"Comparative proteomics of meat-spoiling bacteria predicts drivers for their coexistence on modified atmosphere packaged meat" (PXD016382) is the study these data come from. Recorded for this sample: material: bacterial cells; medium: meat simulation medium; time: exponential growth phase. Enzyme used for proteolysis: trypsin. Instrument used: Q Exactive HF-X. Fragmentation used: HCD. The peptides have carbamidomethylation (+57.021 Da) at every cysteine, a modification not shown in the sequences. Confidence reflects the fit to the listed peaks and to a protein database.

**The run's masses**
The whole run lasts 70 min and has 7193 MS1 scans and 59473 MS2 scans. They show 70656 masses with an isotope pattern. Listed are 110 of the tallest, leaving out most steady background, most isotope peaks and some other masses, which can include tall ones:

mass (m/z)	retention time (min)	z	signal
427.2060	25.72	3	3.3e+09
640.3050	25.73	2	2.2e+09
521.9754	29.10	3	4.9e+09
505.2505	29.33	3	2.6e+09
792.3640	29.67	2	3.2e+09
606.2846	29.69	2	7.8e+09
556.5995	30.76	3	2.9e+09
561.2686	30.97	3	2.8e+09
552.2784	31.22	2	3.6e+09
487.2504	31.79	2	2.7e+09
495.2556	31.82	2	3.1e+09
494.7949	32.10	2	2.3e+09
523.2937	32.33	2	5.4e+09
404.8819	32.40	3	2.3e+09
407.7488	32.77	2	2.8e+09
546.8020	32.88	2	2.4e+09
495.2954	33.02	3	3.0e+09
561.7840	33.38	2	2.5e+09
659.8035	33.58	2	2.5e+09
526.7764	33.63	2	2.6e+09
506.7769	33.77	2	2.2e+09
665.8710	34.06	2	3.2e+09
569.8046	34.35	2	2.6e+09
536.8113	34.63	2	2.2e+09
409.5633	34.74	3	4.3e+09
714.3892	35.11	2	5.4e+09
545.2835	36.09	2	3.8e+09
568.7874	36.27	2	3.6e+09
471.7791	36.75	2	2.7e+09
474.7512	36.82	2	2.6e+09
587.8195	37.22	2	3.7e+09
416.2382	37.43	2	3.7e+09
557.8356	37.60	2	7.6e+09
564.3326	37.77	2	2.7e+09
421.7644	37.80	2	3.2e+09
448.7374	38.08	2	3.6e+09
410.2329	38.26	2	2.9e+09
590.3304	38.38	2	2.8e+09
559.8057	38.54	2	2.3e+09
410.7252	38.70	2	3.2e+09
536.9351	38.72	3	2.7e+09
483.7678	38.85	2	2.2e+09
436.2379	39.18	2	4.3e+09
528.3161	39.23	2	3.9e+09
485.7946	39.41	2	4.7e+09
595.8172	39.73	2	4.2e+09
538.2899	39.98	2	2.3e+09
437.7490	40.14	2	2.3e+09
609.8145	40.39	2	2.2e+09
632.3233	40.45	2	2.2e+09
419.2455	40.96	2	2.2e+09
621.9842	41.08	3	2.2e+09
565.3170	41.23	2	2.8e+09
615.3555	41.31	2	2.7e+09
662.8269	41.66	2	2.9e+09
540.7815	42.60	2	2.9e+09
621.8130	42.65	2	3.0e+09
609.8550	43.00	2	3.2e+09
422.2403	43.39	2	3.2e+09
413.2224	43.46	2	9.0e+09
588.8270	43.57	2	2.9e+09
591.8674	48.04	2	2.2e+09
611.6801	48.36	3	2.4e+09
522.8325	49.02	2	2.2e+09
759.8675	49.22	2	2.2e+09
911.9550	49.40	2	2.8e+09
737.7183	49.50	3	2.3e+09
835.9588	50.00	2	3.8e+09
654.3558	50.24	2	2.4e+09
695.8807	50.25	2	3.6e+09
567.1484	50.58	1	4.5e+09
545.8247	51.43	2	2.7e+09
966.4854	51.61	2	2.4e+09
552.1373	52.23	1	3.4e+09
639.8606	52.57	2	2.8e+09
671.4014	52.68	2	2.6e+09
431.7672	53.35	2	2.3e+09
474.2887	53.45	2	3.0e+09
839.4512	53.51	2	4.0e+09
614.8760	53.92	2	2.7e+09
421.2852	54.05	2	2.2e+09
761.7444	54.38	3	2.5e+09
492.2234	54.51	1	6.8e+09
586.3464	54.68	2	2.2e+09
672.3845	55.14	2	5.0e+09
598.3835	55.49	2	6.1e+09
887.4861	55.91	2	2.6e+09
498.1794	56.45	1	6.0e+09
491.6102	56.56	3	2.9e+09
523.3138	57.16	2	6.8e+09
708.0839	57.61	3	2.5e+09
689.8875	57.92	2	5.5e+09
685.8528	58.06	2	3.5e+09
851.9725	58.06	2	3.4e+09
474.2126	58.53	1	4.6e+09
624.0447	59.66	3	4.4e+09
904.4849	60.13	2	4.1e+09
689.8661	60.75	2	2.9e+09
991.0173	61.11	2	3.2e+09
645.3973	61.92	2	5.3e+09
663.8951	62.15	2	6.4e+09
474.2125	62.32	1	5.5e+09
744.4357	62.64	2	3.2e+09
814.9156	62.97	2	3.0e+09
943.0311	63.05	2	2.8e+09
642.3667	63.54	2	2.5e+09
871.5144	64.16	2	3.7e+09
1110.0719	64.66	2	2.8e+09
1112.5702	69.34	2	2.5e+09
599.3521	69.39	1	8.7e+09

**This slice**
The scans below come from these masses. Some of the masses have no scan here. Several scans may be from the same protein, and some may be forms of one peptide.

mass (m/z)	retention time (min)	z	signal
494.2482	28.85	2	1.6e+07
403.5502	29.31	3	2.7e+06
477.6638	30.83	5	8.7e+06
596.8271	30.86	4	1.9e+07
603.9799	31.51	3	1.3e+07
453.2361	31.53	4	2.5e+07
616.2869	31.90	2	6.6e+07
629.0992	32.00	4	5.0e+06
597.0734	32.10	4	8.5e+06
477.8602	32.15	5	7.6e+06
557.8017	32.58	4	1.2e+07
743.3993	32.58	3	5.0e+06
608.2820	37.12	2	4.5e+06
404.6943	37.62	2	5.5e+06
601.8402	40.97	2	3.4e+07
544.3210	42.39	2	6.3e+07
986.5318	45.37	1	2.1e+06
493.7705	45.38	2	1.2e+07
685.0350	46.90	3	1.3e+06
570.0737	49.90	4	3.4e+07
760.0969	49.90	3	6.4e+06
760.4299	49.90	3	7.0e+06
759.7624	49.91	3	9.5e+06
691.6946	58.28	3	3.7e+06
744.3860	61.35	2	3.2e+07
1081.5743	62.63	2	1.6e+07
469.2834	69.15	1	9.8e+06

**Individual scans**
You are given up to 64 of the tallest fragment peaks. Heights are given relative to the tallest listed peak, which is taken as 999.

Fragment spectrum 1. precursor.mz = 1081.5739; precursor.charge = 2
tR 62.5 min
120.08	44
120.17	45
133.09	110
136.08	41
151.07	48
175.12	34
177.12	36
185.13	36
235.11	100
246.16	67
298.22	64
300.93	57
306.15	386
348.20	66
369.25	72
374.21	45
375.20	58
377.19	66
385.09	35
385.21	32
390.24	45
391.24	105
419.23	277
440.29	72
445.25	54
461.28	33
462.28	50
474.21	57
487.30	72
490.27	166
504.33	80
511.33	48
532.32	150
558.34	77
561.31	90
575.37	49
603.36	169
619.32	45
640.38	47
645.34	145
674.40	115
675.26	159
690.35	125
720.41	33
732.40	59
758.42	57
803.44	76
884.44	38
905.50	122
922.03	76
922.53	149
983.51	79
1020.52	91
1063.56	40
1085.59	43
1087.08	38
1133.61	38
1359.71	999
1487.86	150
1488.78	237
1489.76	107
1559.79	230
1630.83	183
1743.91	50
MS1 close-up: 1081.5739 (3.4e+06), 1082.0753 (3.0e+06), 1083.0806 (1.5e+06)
Call: AYALLAAEPEIDFIGNVEAR
P(correct): 99%
From: Phosphate acyltransferase (plsX, A0AAW8R9F9)
Peak identities: 1359.71 y12; 306.15 b3; 419.23 b4; 1559.79 y14; 1630.83 y15; 603.36 b6; 532.32 b5; 645.34 y6; 905.50 y8; 674.40 b7; 391.24 a4; 235.11 b2; 1020.52 y9; 504.33 a5; 803.44 b8; 369.25 int ALLA; 246.16 y2; 348.20 int YAL; 298.22 int ALL; 375.20 y3; 758.42 y7; 1743.91 y16; 575.37 a6; 120.08 imm. F; 136.08 imm. Y; 1133.61 y10; 185.13 int AL; 175.12 y1; 461.28 int YALL; 385.21 int LAAE

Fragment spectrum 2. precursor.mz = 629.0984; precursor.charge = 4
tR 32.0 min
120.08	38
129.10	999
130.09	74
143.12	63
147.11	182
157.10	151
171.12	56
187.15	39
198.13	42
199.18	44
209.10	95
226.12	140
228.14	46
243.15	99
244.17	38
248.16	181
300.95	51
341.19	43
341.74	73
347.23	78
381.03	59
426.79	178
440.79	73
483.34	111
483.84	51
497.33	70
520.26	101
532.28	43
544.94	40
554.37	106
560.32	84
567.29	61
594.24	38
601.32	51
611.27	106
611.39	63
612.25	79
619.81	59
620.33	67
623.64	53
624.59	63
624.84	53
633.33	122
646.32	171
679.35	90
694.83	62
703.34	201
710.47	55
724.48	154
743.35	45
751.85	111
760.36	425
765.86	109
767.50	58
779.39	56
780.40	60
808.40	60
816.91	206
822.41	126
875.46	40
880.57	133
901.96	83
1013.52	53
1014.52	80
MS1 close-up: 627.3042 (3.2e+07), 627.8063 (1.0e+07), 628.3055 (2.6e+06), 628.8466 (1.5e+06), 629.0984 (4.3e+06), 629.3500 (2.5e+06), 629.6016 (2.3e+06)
Call: GVKKPTVGLLNNGTEENKGNDVTK as its M+1 isotope
P(correct): 99%
From: Phosphate acyltransferase (plsX, A0AAW8R9F9)
Peak identities: 129.10 a2; 760.36 y14++; 816.91 y15++; 703.34 y13++; 147.11 y1; 248.16 y2; 646.32 y12++; 157.10 b2; 880.57 b9; 633.33 y6; 751.85 y14-NH3++; 243.15 int NK; 901.96 y17++; 347.23 y3; 130.09 y1-NH3; 440.79 b9++; 497.33 b10++; 624.59 precursor-NH3++++; 143.12 int GL-CO; 611.39 b6; 694.83 y13-NH3++; 567.29 y10++; 808.40 y15-NH3++; 767.50 b8; 171.12 int GL; 710.47 b7; 624.84 precursor-NH3++++ M+1; 228.14 int LN; 875.46 y8; 544.94 y15+++

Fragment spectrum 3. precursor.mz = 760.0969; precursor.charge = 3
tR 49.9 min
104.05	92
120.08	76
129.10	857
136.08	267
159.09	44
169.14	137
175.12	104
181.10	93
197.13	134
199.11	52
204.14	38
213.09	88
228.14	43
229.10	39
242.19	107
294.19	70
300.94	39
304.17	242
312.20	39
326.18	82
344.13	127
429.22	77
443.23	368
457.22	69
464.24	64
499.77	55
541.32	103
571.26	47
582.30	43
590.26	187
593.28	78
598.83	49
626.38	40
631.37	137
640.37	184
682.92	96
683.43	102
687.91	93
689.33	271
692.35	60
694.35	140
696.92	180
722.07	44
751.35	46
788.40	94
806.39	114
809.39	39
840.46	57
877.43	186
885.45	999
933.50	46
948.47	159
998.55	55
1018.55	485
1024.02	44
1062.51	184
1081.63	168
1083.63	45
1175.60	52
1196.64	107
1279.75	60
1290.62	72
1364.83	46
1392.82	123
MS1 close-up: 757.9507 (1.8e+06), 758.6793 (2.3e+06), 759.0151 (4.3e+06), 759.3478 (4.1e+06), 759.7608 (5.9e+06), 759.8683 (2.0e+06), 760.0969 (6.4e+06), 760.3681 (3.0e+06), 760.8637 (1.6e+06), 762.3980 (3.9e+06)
Call: IKGIDRPGLMPTLPVVGNDER as its M+1 isotope
P(correct): 99%
From: Phosphate acyltransferase (plsX, A0AAW8R9F9)
Peak identities: 885.45 y8; 1018.55 y19++; 443.23 y8++; 689.33 y6; 304.17 y2; 590.26 y5; 640.37 b12++; 696.92 b13++; 1081.63 b10; 169.14 int PV-CO; 631.37 b12-H2O++; 197.13 int PV; 1392.82 b13; 1196.64 y11; 242.19 b2; 175.12 y1; 541.32 b10++; 683.43 b6; 788.40 y7; 181.10 int PT-H2O; 687.91 b13-H2O++; 104.05 imm. M; 294.19 int PTL-H2O; 1279.75 b12; 998.55 y9; 499.77 y9++; 199.11 int PT; 598.83 y11++; 1364.83 a13; 933.50 y17++; 722.07 y20+++; 582.30 int PVVGND; 312.20 int PTL

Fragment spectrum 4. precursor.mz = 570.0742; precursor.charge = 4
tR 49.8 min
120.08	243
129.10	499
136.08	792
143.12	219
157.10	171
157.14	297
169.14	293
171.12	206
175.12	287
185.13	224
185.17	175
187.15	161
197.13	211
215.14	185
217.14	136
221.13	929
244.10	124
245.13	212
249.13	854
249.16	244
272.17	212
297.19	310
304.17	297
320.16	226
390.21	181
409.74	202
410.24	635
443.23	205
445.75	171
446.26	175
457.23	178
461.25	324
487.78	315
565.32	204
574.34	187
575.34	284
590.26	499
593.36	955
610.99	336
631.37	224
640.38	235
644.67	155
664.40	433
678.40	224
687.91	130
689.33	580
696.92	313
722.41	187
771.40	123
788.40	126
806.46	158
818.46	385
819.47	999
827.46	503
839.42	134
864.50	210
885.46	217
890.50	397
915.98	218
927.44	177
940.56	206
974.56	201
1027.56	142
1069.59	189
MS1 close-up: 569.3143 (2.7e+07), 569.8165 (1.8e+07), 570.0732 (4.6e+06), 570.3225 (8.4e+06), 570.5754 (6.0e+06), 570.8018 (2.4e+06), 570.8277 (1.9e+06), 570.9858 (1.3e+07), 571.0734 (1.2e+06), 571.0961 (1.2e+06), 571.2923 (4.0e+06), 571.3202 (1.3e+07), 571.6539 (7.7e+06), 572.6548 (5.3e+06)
Call: IKGIDRPGLMPTLPVVGNDER
P(correct): 90%
From: Phosphate acyltransferase (plsX, A0AAW8R9F9)
Peak identities: 689.33 y6; 590.26 y5; 696.92 b13++; 304.17 y2; 175.12 y1; 640.38 b12++; 631.37 b12-H2O++; 885.46 y8; 443.23 y8++; 687.91 b13-H2O++; 788.40 y7
Probable second peptide in the scan: TFAPFIAGASR/2 at m/z 569.31, with 249.13 b2; 320.16 b3; 390.21 y4; 461.25 y5; 574.34 y6; 818.46 y8

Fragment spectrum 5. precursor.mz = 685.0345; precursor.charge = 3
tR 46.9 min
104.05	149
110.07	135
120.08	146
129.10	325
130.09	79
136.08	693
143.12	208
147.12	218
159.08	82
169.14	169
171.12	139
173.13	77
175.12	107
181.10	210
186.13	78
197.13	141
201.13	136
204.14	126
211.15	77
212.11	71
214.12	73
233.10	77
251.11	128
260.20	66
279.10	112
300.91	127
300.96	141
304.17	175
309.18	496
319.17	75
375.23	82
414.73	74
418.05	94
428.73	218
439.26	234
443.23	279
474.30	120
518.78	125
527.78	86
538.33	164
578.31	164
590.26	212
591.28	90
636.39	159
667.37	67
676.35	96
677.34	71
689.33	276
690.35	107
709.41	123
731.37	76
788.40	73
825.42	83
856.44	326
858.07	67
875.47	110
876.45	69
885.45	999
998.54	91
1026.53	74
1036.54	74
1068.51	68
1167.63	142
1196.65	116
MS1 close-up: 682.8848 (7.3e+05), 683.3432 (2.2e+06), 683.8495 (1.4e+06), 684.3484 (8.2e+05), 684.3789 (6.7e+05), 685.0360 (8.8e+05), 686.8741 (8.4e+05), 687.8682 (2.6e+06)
Call: GIDRPGLM[Oxidation]PTLPVVGNDER as its M+1 isotope
P(correct): 99%
From: Phosphate acyltransferase (plsX, A0AAW8R9F9)
Peak identities: 885.45 y8; 856.44 b8; 443.23 y8++; 689.33 y6; 428.73 b8++; 590.26 y5; 143.12 a2; 304.17 y2; 578.31 b6-H2O; 104.05 imm. M; 1167.63 b11; 171.12 b2; 518.78 b10-H2O++; 709.41 b7; 1196.65 y11; 875.47 y16-NH3++; 175.12 y1; 998.54 y9; 527.78 b10++; 1036.54 b10-H2O; 788.40 y7

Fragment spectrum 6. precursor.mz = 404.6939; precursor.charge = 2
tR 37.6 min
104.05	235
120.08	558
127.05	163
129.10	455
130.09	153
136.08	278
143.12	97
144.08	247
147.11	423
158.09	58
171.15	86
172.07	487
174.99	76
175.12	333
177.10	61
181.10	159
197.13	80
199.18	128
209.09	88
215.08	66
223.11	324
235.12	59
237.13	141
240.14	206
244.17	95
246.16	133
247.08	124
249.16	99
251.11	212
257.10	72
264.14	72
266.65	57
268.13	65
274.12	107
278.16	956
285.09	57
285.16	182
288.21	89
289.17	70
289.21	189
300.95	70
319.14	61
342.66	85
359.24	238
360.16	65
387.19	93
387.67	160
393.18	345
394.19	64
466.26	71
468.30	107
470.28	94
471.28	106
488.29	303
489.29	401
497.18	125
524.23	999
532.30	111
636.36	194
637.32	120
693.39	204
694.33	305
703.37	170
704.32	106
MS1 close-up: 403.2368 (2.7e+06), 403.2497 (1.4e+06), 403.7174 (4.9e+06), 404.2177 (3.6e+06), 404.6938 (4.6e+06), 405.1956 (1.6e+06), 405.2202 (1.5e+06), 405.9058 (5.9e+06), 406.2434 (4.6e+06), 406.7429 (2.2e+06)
Call: NGLMDMK
P(correct): 99%
From: Phosphate acyltransferase (plsX, A0AAW8R9F9)
Peak identities: 524.23 y4; 278.16 y2; 172.07 b2; 129.10 y1-H2O; 147.11 y1; 393.18 y3; 694.33 y6; 144.08 a2; 104.05 imm. M; 285.16 b3; 130.09 y1-NH3; 268.13 b3-NH3; 360.16 int LMD

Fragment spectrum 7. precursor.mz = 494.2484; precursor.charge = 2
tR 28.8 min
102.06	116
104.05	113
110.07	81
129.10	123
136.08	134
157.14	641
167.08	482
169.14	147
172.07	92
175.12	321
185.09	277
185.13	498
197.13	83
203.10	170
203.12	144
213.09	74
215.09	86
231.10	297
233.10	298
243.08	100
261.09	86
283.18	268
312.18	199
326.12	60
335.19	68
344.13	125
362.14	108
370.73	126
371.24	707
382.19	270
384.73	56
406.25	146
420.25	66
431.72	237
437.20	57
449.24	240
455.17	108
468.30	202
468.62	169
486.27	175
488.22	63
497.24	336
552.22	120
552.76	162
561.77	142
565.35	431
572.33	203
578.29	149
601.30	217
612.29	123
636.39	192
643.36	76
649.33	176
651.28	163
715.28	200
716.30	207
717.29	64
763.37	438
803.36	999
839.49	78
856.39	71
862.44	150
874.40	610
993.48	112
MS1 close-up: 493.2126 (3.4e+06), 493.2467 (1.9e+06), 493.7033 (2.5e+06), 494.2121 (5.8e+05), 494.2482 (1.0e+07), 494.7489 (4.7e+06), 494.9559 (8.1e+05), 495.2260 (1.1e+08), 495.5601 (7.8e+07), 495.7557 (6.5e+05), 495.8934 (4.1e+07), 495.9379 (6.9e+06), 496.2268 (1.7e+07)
Call: IASDDDPVR
P(correct): 99%
From: Phosphate acyltransferase (plsX, A0AAW8R9F9)
Peak identities: 803.36 y7; 371.24 y3; 157.14 a2; 874.40 y8; 185.13 b2; 175.12 y1; 601.30 y5; 486.27 y4; 856.39 y8-H2O
Probable second peptide in the scan: EMTEMVNAEHHR/3 at m/z 495.23, with 261.09 b2; 312.18 y2; 362.14 b3; 449.24 y3; 578.29 y4; 649.33 y5; 763.37 y6; 862.44 y7; 993.48 y8

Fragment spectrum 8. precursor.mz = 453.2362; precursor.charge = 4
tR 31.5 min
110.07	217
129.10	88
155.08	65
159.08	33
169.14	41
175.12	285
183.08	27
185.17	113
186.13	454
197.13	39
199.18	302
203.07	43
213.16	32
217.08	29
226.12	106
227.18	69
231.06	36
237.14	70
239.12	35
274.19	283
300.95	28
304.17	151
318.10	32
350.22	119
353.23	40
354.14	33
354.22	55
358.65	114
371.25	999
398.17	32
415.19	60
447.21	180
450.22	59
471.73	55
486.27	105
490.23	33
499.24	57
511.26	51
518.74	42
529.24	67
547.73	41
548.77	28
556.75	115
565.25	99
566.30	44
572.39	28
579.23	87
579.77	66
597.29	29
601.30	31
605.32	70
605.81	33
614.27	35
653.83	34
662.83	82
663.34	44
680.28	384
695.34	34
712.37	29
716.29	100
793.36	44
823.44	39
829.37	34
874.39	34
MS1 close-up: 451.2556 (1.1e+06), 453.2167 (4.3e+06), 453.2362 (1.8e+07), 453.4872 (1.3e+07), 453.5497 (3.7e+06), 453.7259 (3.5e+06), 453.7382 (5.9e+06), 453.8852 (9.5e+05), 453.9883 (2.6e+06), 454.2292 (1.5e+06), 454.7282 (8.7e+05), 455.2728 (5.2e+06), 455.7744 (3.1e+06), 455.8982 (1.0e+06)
Compared with scan 7, this peptide measures about 822.43 Da heavier. Shared peaks include that scan's y1, y3, y4 and y5.
Call: IVHTDEKIASDDDPVR
P(correct): 99%
From: Phosphate acyltransferase (plsX, A0AAW8R9F9)
Peak identities: 371.25 y3; 186.13 y3++; 175.12 y1; 274.19 y2; 110.07 imm. H; 350.22 b3; 185.17 a2; 486.27 y4; 662.83 b12++; 237.14 int VH; 354.22 y3-NH3; 566.30 b5; 203.07 int SD; 169.14 int PV-CO; 353.23 y3-H2O; 197.13 int PV; 823.44 b7; 231.06 int DD; 239.12 int HT; 653.83 b12-H2O++; 695.34 b6; 354.14 int HTD; 159.08 int AS; 213.16 b2; 318.10 int SDD; 601.30 y5; 217.08 int TD

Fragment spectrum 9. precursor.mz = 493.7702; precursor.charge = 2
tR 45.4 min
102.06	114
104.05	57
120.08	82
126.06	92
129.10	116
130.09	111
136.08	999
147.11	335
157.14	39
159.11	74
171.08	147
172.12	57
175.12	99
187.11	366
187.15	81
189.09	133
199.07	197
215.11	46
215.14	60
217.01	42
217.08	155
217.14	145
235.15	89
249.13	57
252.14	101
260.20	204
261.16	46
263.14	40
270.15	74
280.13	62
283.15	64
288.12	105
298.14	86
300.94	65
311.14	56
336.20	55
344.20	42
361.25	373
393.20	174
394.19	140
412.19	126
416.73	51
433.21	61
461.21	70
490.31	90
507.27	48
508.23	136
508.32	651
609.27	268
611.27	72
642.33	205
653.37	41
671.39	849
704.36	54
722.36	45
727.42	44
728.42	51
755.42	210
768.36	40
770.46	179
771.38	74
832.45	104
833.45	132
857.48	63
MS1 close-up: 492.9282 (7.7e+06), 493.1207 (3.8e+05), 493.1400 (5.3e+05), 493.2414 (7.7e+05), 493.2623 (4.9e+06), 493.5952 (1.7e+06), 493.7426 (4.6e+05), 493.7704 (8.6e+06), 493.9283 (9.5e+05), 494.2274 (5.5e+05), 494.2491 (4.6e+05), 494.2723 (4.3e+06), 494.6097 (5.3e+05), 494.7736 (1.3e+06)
Call: ESVYFTIK
P(correct): 99%
From: Phosphate acyltransferase (plsX, A0AAW8R9F9)
Peak identities: 136.08 imm. Y; 671.39 y5; 508.32 y4; 361.25 y3; 187.11 int SV; 147.11 y1; 260.20 y2; 199.07 b2-H2O; 770.46 y6; 217.08 b2; 189.09 a2; 412.19 int YFT; 129.10 y1-H2O; 102.06 a1; 130.09 y1-NH3; 490.31 y4-H2O; 235.15 int VY-CO; 298.14 b3-H2O; 120.08 imm. F; 187.15 int TI-CO; 159.11 int SV-CO; 461.21 b4-H2O; 283.15 int YF-CO; 857.48 y7; 215.14 int TI; 249.13 int FT; 311.14 int YF; 336.20 y5++; 653.37 y5-H2O; 263.14 int VY
Probable second peptide in the scan: GADRIELITDSMR/3 at m/z 492.93, with 175.12 y1; 393.20 y3; 508.23 y4; 609.27 y5; 642.33 b6; 722.36 y6; 755.42 b7

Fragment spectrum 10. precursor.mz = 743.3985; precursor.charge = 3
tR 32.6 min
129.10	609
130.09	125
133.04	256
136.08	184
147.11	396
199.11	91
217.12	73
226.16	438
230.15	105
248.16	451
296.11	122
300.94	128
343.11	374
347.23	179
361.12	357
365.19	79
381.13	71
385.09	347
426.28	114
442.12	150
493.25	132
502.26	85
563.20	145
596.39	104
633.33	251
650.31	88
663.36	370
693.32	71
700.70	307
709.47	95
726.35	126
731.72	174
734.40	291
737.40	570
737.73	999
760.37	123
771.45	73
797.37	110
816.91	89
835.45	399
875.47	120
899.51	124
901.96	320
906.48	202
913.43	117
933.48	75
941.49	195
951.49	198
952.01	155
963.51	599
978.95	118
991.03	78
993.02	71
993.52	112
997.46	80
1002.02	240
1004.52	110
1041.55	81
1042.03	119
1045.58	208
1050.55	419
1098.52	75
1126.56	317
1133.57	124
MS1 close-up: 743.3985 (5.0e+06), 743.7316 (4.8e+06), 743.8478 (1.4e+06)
Call: KPTVGLLNNGTEENKGNDVTK
P(correct): 99%
From: Phosphate acyltransferase (plsX, A0AAW8R9F9)
Peak identities: 737.73 precursor-NH3+++; 129.10 y1-H2O; 737.40 precursor-H2O+++; 248.16 y2; 226.16 b2; 1050.55 y20++; 147.11 y1; 901.96 y17++; 700.70 y20+++; 734.40 b14++; 633.33 y6; 1002.02 y19++; 951.49 y18++; 941.49 b18++; 347.23 y3; 130.09 y1-NH3; 1133.57 y10; 760.37 y14++; 875.47 y8; 1042.03 y20-NH3++; 426.28 b4; 993.52 y19-NH3++; 1004.52 y9; 230.15 y2-H2O; 596.39 b6; 709.47 b7; 199.11 int PT; 816.91 y15++; 1041.55 b20++; 991.03 b19++; 993.02 y19-H2O++
Probable second peptide in the scan: EACYGATAGIQM[Oxidation]AK/2 at m/z 743.85, with 361.12 b3; 365.19 y3; 493.25 y4; 663.36 y6; 835.45 y8; 906.48 y9; 963.51 y10

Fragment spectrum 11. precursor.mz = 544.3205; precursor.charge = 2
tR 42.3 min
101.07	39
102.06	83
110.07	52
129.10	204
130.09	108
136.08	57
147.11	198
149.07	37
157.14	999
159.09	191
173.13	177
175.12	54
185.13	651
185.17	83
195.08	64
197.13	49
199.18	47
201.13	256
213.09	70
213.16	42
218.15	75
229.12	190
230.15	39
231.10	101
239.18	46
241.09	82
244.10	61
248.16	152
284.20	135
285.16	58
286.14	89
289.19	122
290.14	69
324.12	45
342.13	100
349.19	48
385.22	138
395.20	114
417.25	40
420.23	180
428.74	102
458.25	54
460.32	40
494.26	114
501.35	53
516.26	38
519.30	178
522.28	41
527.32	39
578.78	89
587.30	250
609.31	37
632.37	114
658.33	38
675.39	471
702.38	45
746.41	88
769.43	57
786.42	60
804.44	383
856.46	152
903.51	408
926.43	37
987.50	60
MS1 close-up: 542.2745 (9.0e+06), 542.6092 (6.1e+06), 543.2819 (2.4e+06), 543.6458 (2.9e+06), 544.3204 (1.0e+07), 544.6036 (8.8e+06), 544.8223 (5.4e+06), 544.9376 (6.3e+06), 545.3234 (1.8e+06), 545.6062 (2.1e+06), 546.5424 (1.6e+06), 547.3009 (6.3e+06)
Call: AIVEGVVMAAK
P(correct): 99%
From: Phosphate acyltransferase (plsX, A0AAW8R9F9)
Peak identities: 157.14 a2; 185.13 b2; 675.39 y7; 903.51 y9; 804.44 y8; 201.13 y2-NH3; 129.10 y1-H2O; 147.11 y1; 229.12 int VE; 420.23 y4; 519.30 y5; 385.22 int VEGV; 284.20 b3; 289.19 y3; 130.09 y1-NH3; 286.14 int VEG; 185.17 int IV-CO; 102.06 imm. E; 218.15 y2; 786.42 y8-H2O; 213.16 int IV
Probable second peptide in the scan: EETVWMSHGDLVTK/3 at m/z 544.60, with 248.16 y2; 460.32 y4; 632.37 y6; 769.43 y7; 856.46 y8; 987.50 y9

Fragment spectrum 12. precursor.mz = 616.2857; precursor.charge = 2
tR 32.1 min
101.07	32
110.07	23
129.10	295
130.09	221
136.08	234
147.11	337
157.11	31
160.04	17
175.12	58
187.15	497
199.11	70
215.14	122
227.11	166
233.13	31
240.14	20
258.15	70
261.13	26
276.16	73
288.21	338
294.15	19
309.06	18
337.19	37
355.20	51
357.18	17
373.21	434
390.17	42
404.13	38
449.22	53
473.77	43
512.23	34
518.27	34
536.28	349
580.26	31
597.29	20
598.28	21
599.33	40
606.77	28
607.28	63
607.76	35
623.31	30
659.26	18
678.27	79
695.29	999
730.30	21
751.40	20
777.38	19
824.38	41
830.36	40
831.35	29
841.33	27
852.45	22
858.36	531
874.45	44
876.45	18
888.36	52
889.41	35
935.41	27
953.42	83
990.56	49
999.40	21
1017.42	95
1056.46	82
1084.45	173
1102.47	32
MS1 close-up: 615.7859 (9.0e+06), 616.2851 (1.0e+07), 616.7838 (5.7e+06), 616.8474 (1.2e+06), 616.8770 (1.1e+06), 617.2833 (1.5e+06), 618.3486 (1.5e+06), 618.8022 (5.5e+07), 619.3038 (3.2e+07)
Call: TIEGTAM[Oxidation]SMM[Oxidation]K
P(correct): 80%
Close rivals: TIEGTAM[Oxidation]SM[Oxidation]MK (10%)
The peaks do not settle the modification site.
From: Phosphate acyltransferase (plsX, A0AAW8R9F9)
Peak identities (top candidate): 187.15 a2; 147.11 y1; 129.10 y1-H2O; 130.09 y1-NH3; 215.14 b2; 1017.42 y9; 953.42 y9-CH4SO; 607.28 precursor-H2O++; 888.36 y8; 607.76 precursor-NH3++; 512.23 y4; 831.35 y7; 730.30 y6; 999.40 y9-H2O; 294.15 y2; 659.26 y5
Probable second peptide in the scan: RYEMDYPEK/2 at m/z 615.79, with 276.16 y2; 373.21 y3; 449.22 b3; 536.28 y4; 580.26 b4; 695.29 b5; 858.36 b6; 1084.45 b8

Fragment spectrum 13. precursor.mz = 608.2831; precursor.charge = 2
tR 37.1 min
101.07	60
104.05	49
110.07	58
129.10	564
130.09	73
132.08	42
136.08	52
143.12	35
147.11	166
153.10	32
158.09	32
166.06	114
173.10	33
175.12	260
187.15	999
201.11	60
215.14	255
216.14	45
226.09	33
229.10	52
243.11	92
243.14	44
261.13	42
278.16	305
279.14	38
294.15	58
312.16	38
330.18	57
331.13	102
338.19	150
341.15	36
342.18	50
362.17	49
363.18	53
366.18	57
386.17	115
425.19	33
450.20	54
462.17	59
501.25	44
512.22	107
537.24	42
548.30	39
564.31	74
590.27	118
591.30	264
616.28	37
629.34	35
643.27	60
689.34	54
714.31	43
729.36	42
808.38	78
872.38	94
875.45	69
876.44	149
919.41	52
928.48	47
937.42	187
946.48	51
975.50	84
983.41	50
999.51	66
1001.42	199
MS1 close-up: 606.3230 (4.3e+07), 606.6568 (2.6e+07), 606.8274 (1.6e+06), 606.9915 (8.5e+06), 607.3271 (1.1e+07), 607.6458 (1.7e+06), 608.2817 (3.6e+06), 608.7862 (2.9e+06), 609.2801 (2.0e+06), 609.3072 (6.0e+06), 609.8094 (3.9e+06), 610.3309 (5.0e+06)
Call: TIEGTAMSM[Oxidation]MK
P(correct): 55%
Close rivals: TIEGTAMSMM[Oxidation]K (40%)
The peaks do not settle the modification site.
From: Phosphate acyltransferase (plsX, A0AAW8R9F9)
Peak identities (top candidate): 187.15 a2; 129.10 y1-H2O; 278.16 y2; 215.14 b2; 1001.42 y9; 937.42 y9-CH4SO; 147.11 y1; 512.22 y4; 872.38 y8; 808.38 y8-CH4SO; 130.09 y1-NH3; 643.27 y5; 983.41 y9-H2O; 104.05 imm. M; 714.31 y6; 261.13 y2-NH3; 425.19 y3

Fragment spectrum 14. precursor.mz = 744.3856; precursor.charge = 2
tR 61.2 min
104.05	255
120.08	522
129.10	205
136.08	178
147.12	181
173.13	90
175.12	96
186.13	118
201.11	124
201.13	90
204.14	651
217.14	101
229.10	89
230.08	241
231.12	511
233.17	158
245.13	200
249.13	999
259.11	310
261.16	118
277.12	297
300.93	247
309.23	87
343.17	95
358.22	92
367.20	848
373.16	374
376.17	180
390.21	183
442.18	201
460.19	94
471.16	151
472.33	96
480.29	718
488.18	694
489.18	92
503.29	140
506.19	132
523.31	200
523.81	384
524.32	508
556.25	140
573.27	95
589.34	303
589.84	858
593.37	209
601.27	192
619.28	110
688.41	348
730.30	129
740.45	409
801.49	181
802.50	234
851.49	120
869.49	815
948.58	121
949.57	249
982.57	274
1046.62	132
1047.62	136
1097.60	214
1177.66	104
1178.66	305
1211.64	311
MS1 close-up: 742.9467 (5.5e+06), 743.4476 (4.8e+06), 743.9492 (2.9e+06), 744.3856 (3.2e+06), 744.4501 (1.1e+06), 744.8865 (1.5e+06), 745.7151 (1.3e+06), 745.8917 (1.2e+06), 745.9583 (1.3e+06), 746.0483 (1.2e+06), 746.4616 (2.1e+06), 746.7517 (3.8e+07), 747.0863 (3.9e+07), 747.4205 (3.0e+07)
Call: EFNDIEFILYGK
P(correct): 99%
From: Phosphate acyltransferase (plsX, A0AAW8R9F9)
Peak identities: 249.13 a2; 367.20 y3; 869.49 y7; 480.29 y4; 488.18 b4-H2O; 204.14 y2; 120.08 imm. F; 740.45 y6; 373.16 b3-H2O; 1211.64 y10; 259.11 b2-H2O; 277.12 b2; 982.57 y8; 230.08 int ND; 1097.60 y9; 593.37 y5; 129.10 y1-H2O; 601.27 b5-H2O; 390.21 int IEF; 147.12 y1; 136.08 imm. Y; 233.17 int FI-CO; 503.29 int IEFI; 506.19 b4; 730.30 b6-H2O; 851.49 y7-H2O; 186.13 y2-H2O; 261.16 int FI; 619.28 b5; 343.17 int NDI

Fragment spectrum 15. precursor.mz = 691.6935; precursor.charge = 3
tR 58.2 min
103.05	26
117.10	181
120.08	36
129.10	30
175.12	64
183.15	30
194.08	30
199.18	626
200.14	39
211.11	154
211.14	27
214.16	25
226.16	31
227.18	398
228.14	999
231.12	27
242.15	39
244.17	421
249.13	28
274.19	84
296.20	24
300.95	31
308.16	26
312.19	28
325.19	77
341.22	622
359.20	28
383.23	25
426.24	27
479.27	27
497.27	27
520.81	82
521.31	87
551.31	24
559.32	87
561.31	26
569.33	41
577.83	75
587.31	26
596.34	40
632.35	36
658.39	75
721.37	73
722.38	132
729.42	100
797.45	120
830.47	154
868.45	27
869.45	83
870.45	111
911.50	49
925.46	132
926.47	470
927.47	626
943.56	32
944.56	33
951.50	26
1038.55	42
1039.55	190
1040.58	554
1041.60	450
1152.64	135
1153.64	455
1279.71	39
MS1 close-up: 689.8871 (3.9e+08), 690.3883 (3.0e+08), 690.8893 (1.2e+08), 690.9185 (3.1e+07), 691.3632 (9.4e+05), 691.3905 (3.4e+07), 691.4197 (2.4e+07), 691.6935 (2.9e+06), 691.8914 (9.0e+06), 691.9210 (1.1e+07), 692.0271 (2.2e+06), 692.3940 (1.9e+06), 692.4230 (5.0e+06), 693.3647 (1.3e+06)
Call: unidentified

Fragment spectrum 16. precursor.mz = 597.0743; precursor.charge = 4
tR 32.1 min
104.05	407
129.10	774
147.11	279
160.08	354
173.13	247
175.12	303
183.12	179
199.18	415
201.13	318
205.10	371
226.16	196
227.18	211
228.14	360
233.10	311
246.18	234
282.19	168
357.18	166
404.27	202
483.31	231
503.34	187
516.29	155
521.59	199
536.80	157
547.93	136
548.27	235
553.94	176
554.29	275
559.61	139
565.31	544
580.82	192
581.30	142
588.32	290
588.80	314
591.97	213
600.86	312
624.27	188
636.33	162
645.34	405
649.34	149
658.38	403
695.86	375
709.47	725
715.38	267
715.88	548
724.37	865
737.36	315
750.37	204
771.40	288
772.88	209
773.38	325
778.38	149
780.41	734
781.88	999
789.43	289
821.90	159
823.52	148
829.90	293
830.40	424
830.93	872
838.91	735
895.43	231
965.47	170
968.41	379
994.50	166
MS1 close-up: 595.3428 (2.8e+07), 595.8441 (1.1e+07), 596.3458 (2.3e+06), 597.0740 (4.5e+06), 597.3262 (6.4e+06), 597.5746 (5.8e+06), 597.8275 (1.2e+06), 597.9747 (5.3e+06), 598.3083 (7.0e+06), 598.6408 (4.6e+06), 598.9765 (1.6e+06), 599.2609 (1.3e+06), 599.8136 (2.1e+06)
Compared with scan 10, this peptide measures about 157.09 Da heavier. The peaks in common include that scan's b2 and b7. Shifted by that mass, divided by the ion's charge: scan 10's y14++ to 838.91 (y15++ here).
Call: KPTVGLLNN[Deamidated]GTEENKGNDVTKR
P(correct): 98%
From: Phosphate acyltransferase (plsX, A0AAW8R9F9)
Peak identities: 781.88 y14++; 724.37 y13++; 838.91 y15++; 709.47 b7; 830.40 y15-NH3++; 645.34 y11++; 695.86 y12++; 773.38 y14-NH3++; 175.12 y1; 829.90 y15-H2O++; 789.43 y7; 772.88 y14-H2O++; 404.27 y3; 521.59 y14+++; 226.16 b2; 580.82 y10++; 503.34 y4; 636.33 y11-H2O++; 516.29 y9++; 823.52 b8; 559.61 y15+++

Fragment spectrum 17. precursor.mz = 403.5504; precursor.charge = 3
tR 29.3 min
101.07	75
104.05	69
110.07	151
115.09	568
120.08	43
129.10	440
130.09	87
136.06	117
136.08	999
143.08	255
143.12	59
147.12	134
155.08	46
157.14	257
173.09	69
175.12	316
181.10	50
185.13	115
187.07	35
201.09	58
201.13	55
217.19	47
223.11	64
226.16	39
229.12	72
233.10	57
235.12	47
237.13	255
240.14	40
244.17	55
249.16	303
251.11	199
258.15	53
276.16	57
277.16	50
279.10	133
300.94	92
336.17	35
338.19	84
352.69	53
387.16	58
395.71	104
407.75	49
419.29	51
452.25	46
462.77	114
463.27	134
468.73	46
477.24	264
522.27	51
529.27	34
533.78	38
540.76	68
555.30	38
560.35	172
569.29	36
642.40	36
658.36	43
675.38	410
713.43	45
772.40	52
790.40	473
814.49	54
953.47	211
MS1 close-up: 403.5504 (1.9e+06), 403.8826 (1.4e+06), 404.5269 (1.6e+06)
Call: AAIYDN[Deamidated]GVKEK
P(correct): 99%
From: Phosphate acyltransferase (plsX, A0AAW8R9F9)
Peak identities: 136.08 imm. Y; 115.09 a2; 790.40 y7; 129.10 y1-H2O; 675.38 y6; 249.16 int IY-CO; 477.24 y8++; 157.14 int AI-CO; 143.08 b2; 953.47 y8; 251.11 int YD-CO; 560.35 y5; 147.12 y1; 279.10 int YD; 185.13 int AI; 395.71 y7++; 130.09 y1-NH3; 338.19 y6++; 387.16 int DN[Deamidated]GV; 276.16 y2; 258.15 y2-H2O; 772.40 y7-H2O; 277.16 int IY; 468.73 y8-NH3++; 533.78 y9++

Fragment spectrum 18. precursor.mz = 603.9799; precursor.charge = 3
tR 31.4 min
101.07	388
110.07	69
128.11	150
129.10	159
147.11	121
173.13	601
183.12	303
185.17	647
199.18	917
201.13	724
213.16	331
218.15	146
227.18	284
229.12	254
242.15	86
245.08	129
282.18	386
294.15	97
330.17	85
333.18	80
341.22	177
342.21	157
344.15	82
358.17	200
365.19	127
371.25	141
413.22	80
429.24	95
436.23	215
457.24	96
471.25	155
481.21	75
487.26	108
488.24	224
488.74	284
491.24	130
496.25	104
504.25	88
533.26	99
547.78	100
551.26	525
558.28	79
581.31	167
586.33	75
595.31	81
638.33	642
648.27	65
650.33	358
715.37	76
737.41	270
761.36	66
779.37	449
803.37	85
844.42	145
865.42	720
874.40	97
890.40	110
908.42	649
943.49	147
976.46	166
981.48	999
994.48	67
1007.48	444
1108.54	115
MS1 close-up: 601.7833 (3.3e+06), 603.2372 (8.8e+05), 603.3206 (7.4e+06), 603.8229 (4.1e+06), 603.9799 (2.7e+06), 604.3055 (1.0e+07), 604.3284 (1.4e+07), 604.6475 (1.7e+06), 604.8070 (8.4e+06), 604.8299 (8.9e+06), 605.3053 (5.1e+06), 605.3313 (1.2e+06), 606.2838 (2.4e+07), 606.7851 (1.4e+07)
Against scan 7, this peptide measures about 822.44 Da heavier. The peaks in common include that scan's y3, y7 and y8.
Call: IVHTDEKIASDDDPVR
P(correct): 90%
From: Phosphate acyltransferase (plsX, A0AAW8R9F9)
Peak identities: 185.17 a2; 213.16 b2; 371.25 y3; 533.26 y14+++; 874.40 y8; 803.37 y7; 110.07 imm. H
Probable second peptide in the scan: LIDEVGPAHEK/2 at m/z 604.33, with 147.11 y1; 227.18 b2; 342.21 b3; 413.22 y3; 471.25 b4; 581.31 y5; 638.33 y6; 737.41 y7; 981.48 y9

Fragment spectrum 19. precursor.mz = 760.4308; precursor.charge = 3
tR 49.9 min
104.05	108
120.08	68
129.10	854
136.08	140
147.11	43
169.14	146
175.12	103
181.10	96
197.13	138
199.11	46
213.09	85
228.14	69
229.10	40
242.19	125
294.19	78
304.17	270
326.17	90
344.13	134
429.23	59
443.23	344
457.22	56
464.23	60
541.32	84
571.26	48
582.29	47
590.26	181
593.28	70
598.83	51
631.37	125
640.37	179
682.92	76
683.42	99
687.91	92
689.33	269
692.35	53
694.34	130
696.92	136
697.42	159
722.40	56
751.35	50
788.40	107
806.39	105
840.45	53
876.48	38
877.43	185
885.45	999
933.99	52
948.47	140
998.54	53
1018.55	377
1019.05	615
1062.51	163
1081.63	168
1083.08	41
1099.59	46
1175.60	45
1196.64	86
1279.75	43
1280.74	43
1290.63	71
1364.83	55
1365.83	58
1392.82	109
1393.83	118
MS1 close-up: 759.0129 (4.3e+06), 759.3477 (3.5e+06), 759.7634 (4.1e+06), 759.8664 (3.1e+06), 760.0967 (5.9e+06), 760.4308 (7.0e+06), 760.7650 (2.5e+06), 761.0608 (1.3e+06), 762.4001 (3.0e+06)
Call: IKGIDRPGLMPTLPVVGNDER as its M+2 isotope
P(correct): 99%
From: Phosphate acyltransferase (plsX, A0AAW8R9F9)
Peak identities: 885.45 y8; 1019.05 y19++ M+1; 1018.55 y19++; 443.23 y8++; 304.17 y2; 689.33 y6; 590.26 y5; 640.37 b12++; 1081.63 b10; 697.42 b13++ M+1; 169.14 int PV-CO; 197.13 int PV; 696.92 b13++; 631.37 b12-H2O++; 242.19 b2; 1393.83 b13 M+1; 1392.82 b13; 104.05 imm. M; 788.40 y7; 175.12 y1; 683.42 b6; 181.10 int PT-H2O; 687.91 b13-H2O++; 1196.64 y11; 541.32 b10++; 1364.83 a13; 998.54 y9; 598.83 y11++; 582.29 int PVVGND; 199.11 int PT; 1099.59 y10; 1279.75 b12

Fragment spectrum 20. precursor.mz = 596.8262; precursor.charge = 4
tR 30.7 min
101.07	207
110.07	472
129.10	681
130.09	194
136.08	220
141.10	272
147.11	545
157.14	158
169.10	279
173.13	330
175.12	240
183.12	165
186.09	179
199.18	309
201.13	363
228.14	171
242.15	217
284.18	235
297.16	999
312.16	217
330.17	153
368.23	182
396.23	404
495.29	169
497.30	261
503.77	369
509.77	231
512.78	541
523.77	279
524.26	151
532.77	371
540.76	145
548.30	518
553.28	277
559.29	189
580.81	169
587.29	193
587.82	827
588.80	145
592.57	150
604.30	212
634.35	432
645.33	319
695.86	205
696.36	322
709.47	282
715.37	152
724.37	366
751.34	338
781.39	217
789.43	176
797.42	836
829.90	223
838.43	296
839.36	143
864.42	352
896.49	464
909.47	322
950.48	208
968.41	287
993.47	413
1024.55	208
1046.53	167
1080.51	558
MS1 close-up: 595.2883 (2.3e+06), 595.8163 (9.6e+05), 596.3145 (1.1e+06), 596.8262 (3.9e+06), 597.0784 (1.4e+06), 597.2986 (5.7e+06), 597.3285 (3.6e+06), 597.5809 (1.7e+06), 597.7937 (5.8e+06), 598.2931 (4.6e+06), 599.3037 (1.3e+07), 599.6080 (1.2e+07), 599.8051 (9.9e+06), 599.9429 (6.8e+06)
Compared with scan 16, this peptide measures about 0.99 Da lighter. Shared peaks include that scan's b7, y1, y7, y10++, y11++, y12++ and y13++. Shifted by that mass, divided by the ion's charge: that scan's y14++ to 781.39.
Call: KPTVGLLNNGTEENKGNDVTKR
P(correct): 90%
From: Phosphate acyltransferase (plsX, A0AAW8R9F9)
Peak identities: 724.37 y13++; 696.36 y12++ M+1; 645.33 y11++; 709.47 b7; 175.12 y1; 829.90 y15-NH3++; 242.15 b5++; 781.39 y14++; 695.86 y12++; 789.43 y7; 580.81 y10++; 715.37 y13-H2O++; 592.57 precursor-NH3++++
Probable second peptide in the scan: ISELM[Oxidation]EEAQK/2 at m/z 597.30, with 147.11 y1; 201.13 b2; 330.17 b3; 604.30 y5; 751.34 y6; 864.42 y7; 993.47 y8; 1080.51 y9

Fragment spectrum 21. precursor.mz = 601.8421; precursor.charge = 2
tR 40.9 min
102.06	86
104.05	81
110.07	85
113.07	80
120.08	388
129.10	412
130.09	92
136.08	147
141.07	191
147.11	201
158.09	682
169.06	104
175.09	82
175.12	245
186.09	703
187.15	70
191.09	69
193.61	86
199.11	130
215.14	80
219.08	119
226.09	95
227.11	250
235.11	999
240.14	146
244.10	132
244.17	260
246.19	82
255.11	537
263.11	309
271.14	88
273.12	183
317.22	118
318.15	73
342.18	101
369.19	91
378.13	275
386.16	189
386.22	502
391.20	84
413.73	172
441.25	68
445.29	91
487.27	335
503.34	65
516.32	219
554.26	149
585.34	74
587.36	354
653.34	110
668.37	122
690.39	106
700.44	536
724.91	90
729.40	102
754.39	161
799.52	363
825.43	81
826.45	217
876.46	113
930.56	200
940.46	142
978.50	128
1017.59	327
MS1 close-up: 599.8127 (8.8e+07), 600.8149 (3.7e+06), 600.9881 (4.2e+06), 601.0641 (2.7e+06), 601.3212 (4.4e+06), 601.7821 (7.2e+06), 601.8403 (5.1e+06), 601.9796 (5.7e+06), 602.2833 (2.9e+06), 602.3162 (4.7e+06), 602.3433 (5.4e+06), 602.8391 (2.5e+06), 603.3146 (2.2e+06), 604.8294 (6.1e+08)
Call: NASMVLAAQAVK
P(correct): 99%
From: Phosphate acyltransferase (plsX, A0AAW8R9F9)
Peak identities: 186.09 b2; 158.09 a2; 255.11 b3-H2O; 700.44 y7; 129.10 y1-H2O; 799.52 y8; 587.36 y6; 1017.59 y10; 516.32 y5; 147.11 y1; 930.56 y9; 386.16 b4-H2O; 273.12 b3; 219.08 int SM; 317.22 y3; 169.06 b2-NH3; 342.18 int AAQA; 130.09 y1-NH3; 445.29 y4; 271.14 int AAQ; 246.19 y2; 104.05 imm. M; 318.15 int SMV; 191.09 int SM-CO
Probable second peptide in the scan: DFDATVYM[Oxidation]PK/2 at m/z 601.78, with 244.17 y2; 263.11 b2; 378.13 b3; 391.20 y3; 653.34 y5; 754.39 y6; 825.43 y7; 940.46 y8

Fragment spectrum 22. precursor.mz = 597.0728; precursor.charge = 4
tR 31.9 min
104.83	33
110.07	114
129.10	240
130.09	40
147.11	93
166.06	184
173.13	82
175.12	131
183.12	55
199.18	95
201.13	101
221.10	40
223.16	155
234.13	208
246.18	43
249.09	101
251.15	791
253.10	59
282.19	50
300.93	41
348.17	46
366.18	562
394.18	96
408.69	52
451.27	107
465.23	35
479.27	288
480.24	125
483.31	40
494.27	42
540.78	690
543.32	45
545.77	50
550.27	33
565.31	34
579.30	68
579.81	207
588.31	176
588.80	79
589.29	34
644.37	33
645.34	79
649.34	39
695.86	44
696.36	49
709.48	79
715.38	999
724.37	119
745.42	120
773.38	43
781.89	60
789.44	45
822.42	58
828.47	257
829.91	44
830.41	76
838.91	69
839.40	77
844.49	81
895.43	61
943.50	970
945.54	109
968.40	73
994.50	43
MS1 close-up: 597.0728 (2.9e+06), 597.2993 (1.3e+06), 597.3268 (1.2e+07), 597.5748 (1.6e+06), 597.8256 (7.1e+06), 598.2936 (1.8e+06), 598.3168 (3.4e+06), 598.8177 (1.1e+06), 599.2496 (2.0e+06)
Same precursor as scan 16 and at about the same time. Shared peaks include that scan's b7, y1, y7, y11++, y12++, y13++, y14++ and y15++.
Call: KPTVGLLNN[Deamidated]GTEENKGNDVTKR
P(correct): 90%
From: Phosphate acyltransferase (plsX, A0AAW8R9F9)
Peak identities: 715.38 y6-NH3; 540.78 y20++++; 175.12 y1; 724.37 y13++; 645.34 y11++; 709.48 b7; 838.91 y15++; 781.89 y14++; 696.36 y12++ M+1; 789.44 y7; 695.86 y12++; 483.31 b5

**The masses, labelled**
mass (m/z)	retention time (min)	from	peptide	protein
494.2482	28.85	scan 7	IASDDDPVR	plsX
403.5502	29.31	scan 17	AAIYDN[Deamidated]GVKEK	plsX
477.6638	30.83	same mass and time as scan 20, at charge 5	KPTVGLLNNGTEENKGNDVTKR	plsX
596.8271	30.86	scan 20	KPTVGLLNNGTEENKGNDVTKR	plsX
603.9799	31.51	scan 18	IVHTDEKIASDDDPVR	plsX
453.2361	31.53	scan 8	IVHTDEKIASDDDPVR	plsX
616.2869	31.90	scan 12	TIEGTAM[Oxidation]SMM[Oxidation]K (site uncertain)	plsX
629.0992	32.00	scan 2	GVKKPTVGLLNNGTEENKGNDVTK as its M+1 isotope	plsX
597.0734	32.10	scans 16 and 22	KPTVGLLNN[Deamidated]GTEENKGNDVTKR	plsX
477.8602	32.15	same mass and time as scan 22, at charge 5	KPTVGLLNN[Deamidated]GTEENKGNDVTKR	plsX
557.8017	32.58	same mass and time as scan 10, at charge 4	KPTVGLLNNGTEENKGNDVTK	plsX
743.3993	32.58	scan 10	KPTVGLLNNGTEENKGNDVTK	plsX
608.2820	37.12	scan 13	TIEGTAMSM[Oxidation]MK (site uncertain)	plsX
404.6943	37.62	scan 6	NGLMDMK	plsX
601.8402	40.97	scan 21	NASMVLAAQAVK	plsX
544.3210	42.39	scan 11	AIVEGVVMAAK	plsX
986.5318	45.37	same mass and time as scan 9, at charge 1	ESVYFTIK	plsX
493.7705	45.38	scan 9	ESVYFTIK	plsX
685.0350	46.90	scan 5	GIDRPGLM[Oxidation]PTLPVVGNDER as its M+1 isotope	plsX
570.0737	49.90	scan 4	IKGIDRPGLMPTLPVVGNDER	plsX
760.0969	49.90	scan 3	IKGIDRPGLMPTLPVVGNDER as its M+1 isotope	plsX
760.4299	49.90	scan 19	IKGIDRPGLMPTLPVVGNDER as its M+2 isotope	plsX
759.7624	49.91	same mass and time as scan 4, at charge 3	IKGIDRPGLMPTLPVVGNDER	plsX
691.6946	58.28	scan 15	unlabelled	-
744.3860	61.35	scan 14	EFNDIEFILYGK	plsX
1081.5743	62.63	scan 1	AYALLAAEPEIDFIGNVEAR	plsX
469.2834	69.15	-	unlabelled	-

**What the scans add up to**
- Scans 1, 2, 3, 4, 5, 6, 7, 8, 9, 10, 11, 12, 13, 14, 16, 17, 18, 19, 20, 21 and 22: 15 peptides of Phosphate acyltransferase (plsX, A0AAW8R9F9). These scans cover residues 16-38, 54-69, 76-87, 114-134, 168-212, 235-245, 249-259, 267-273 and 303-310 of its 337 residues.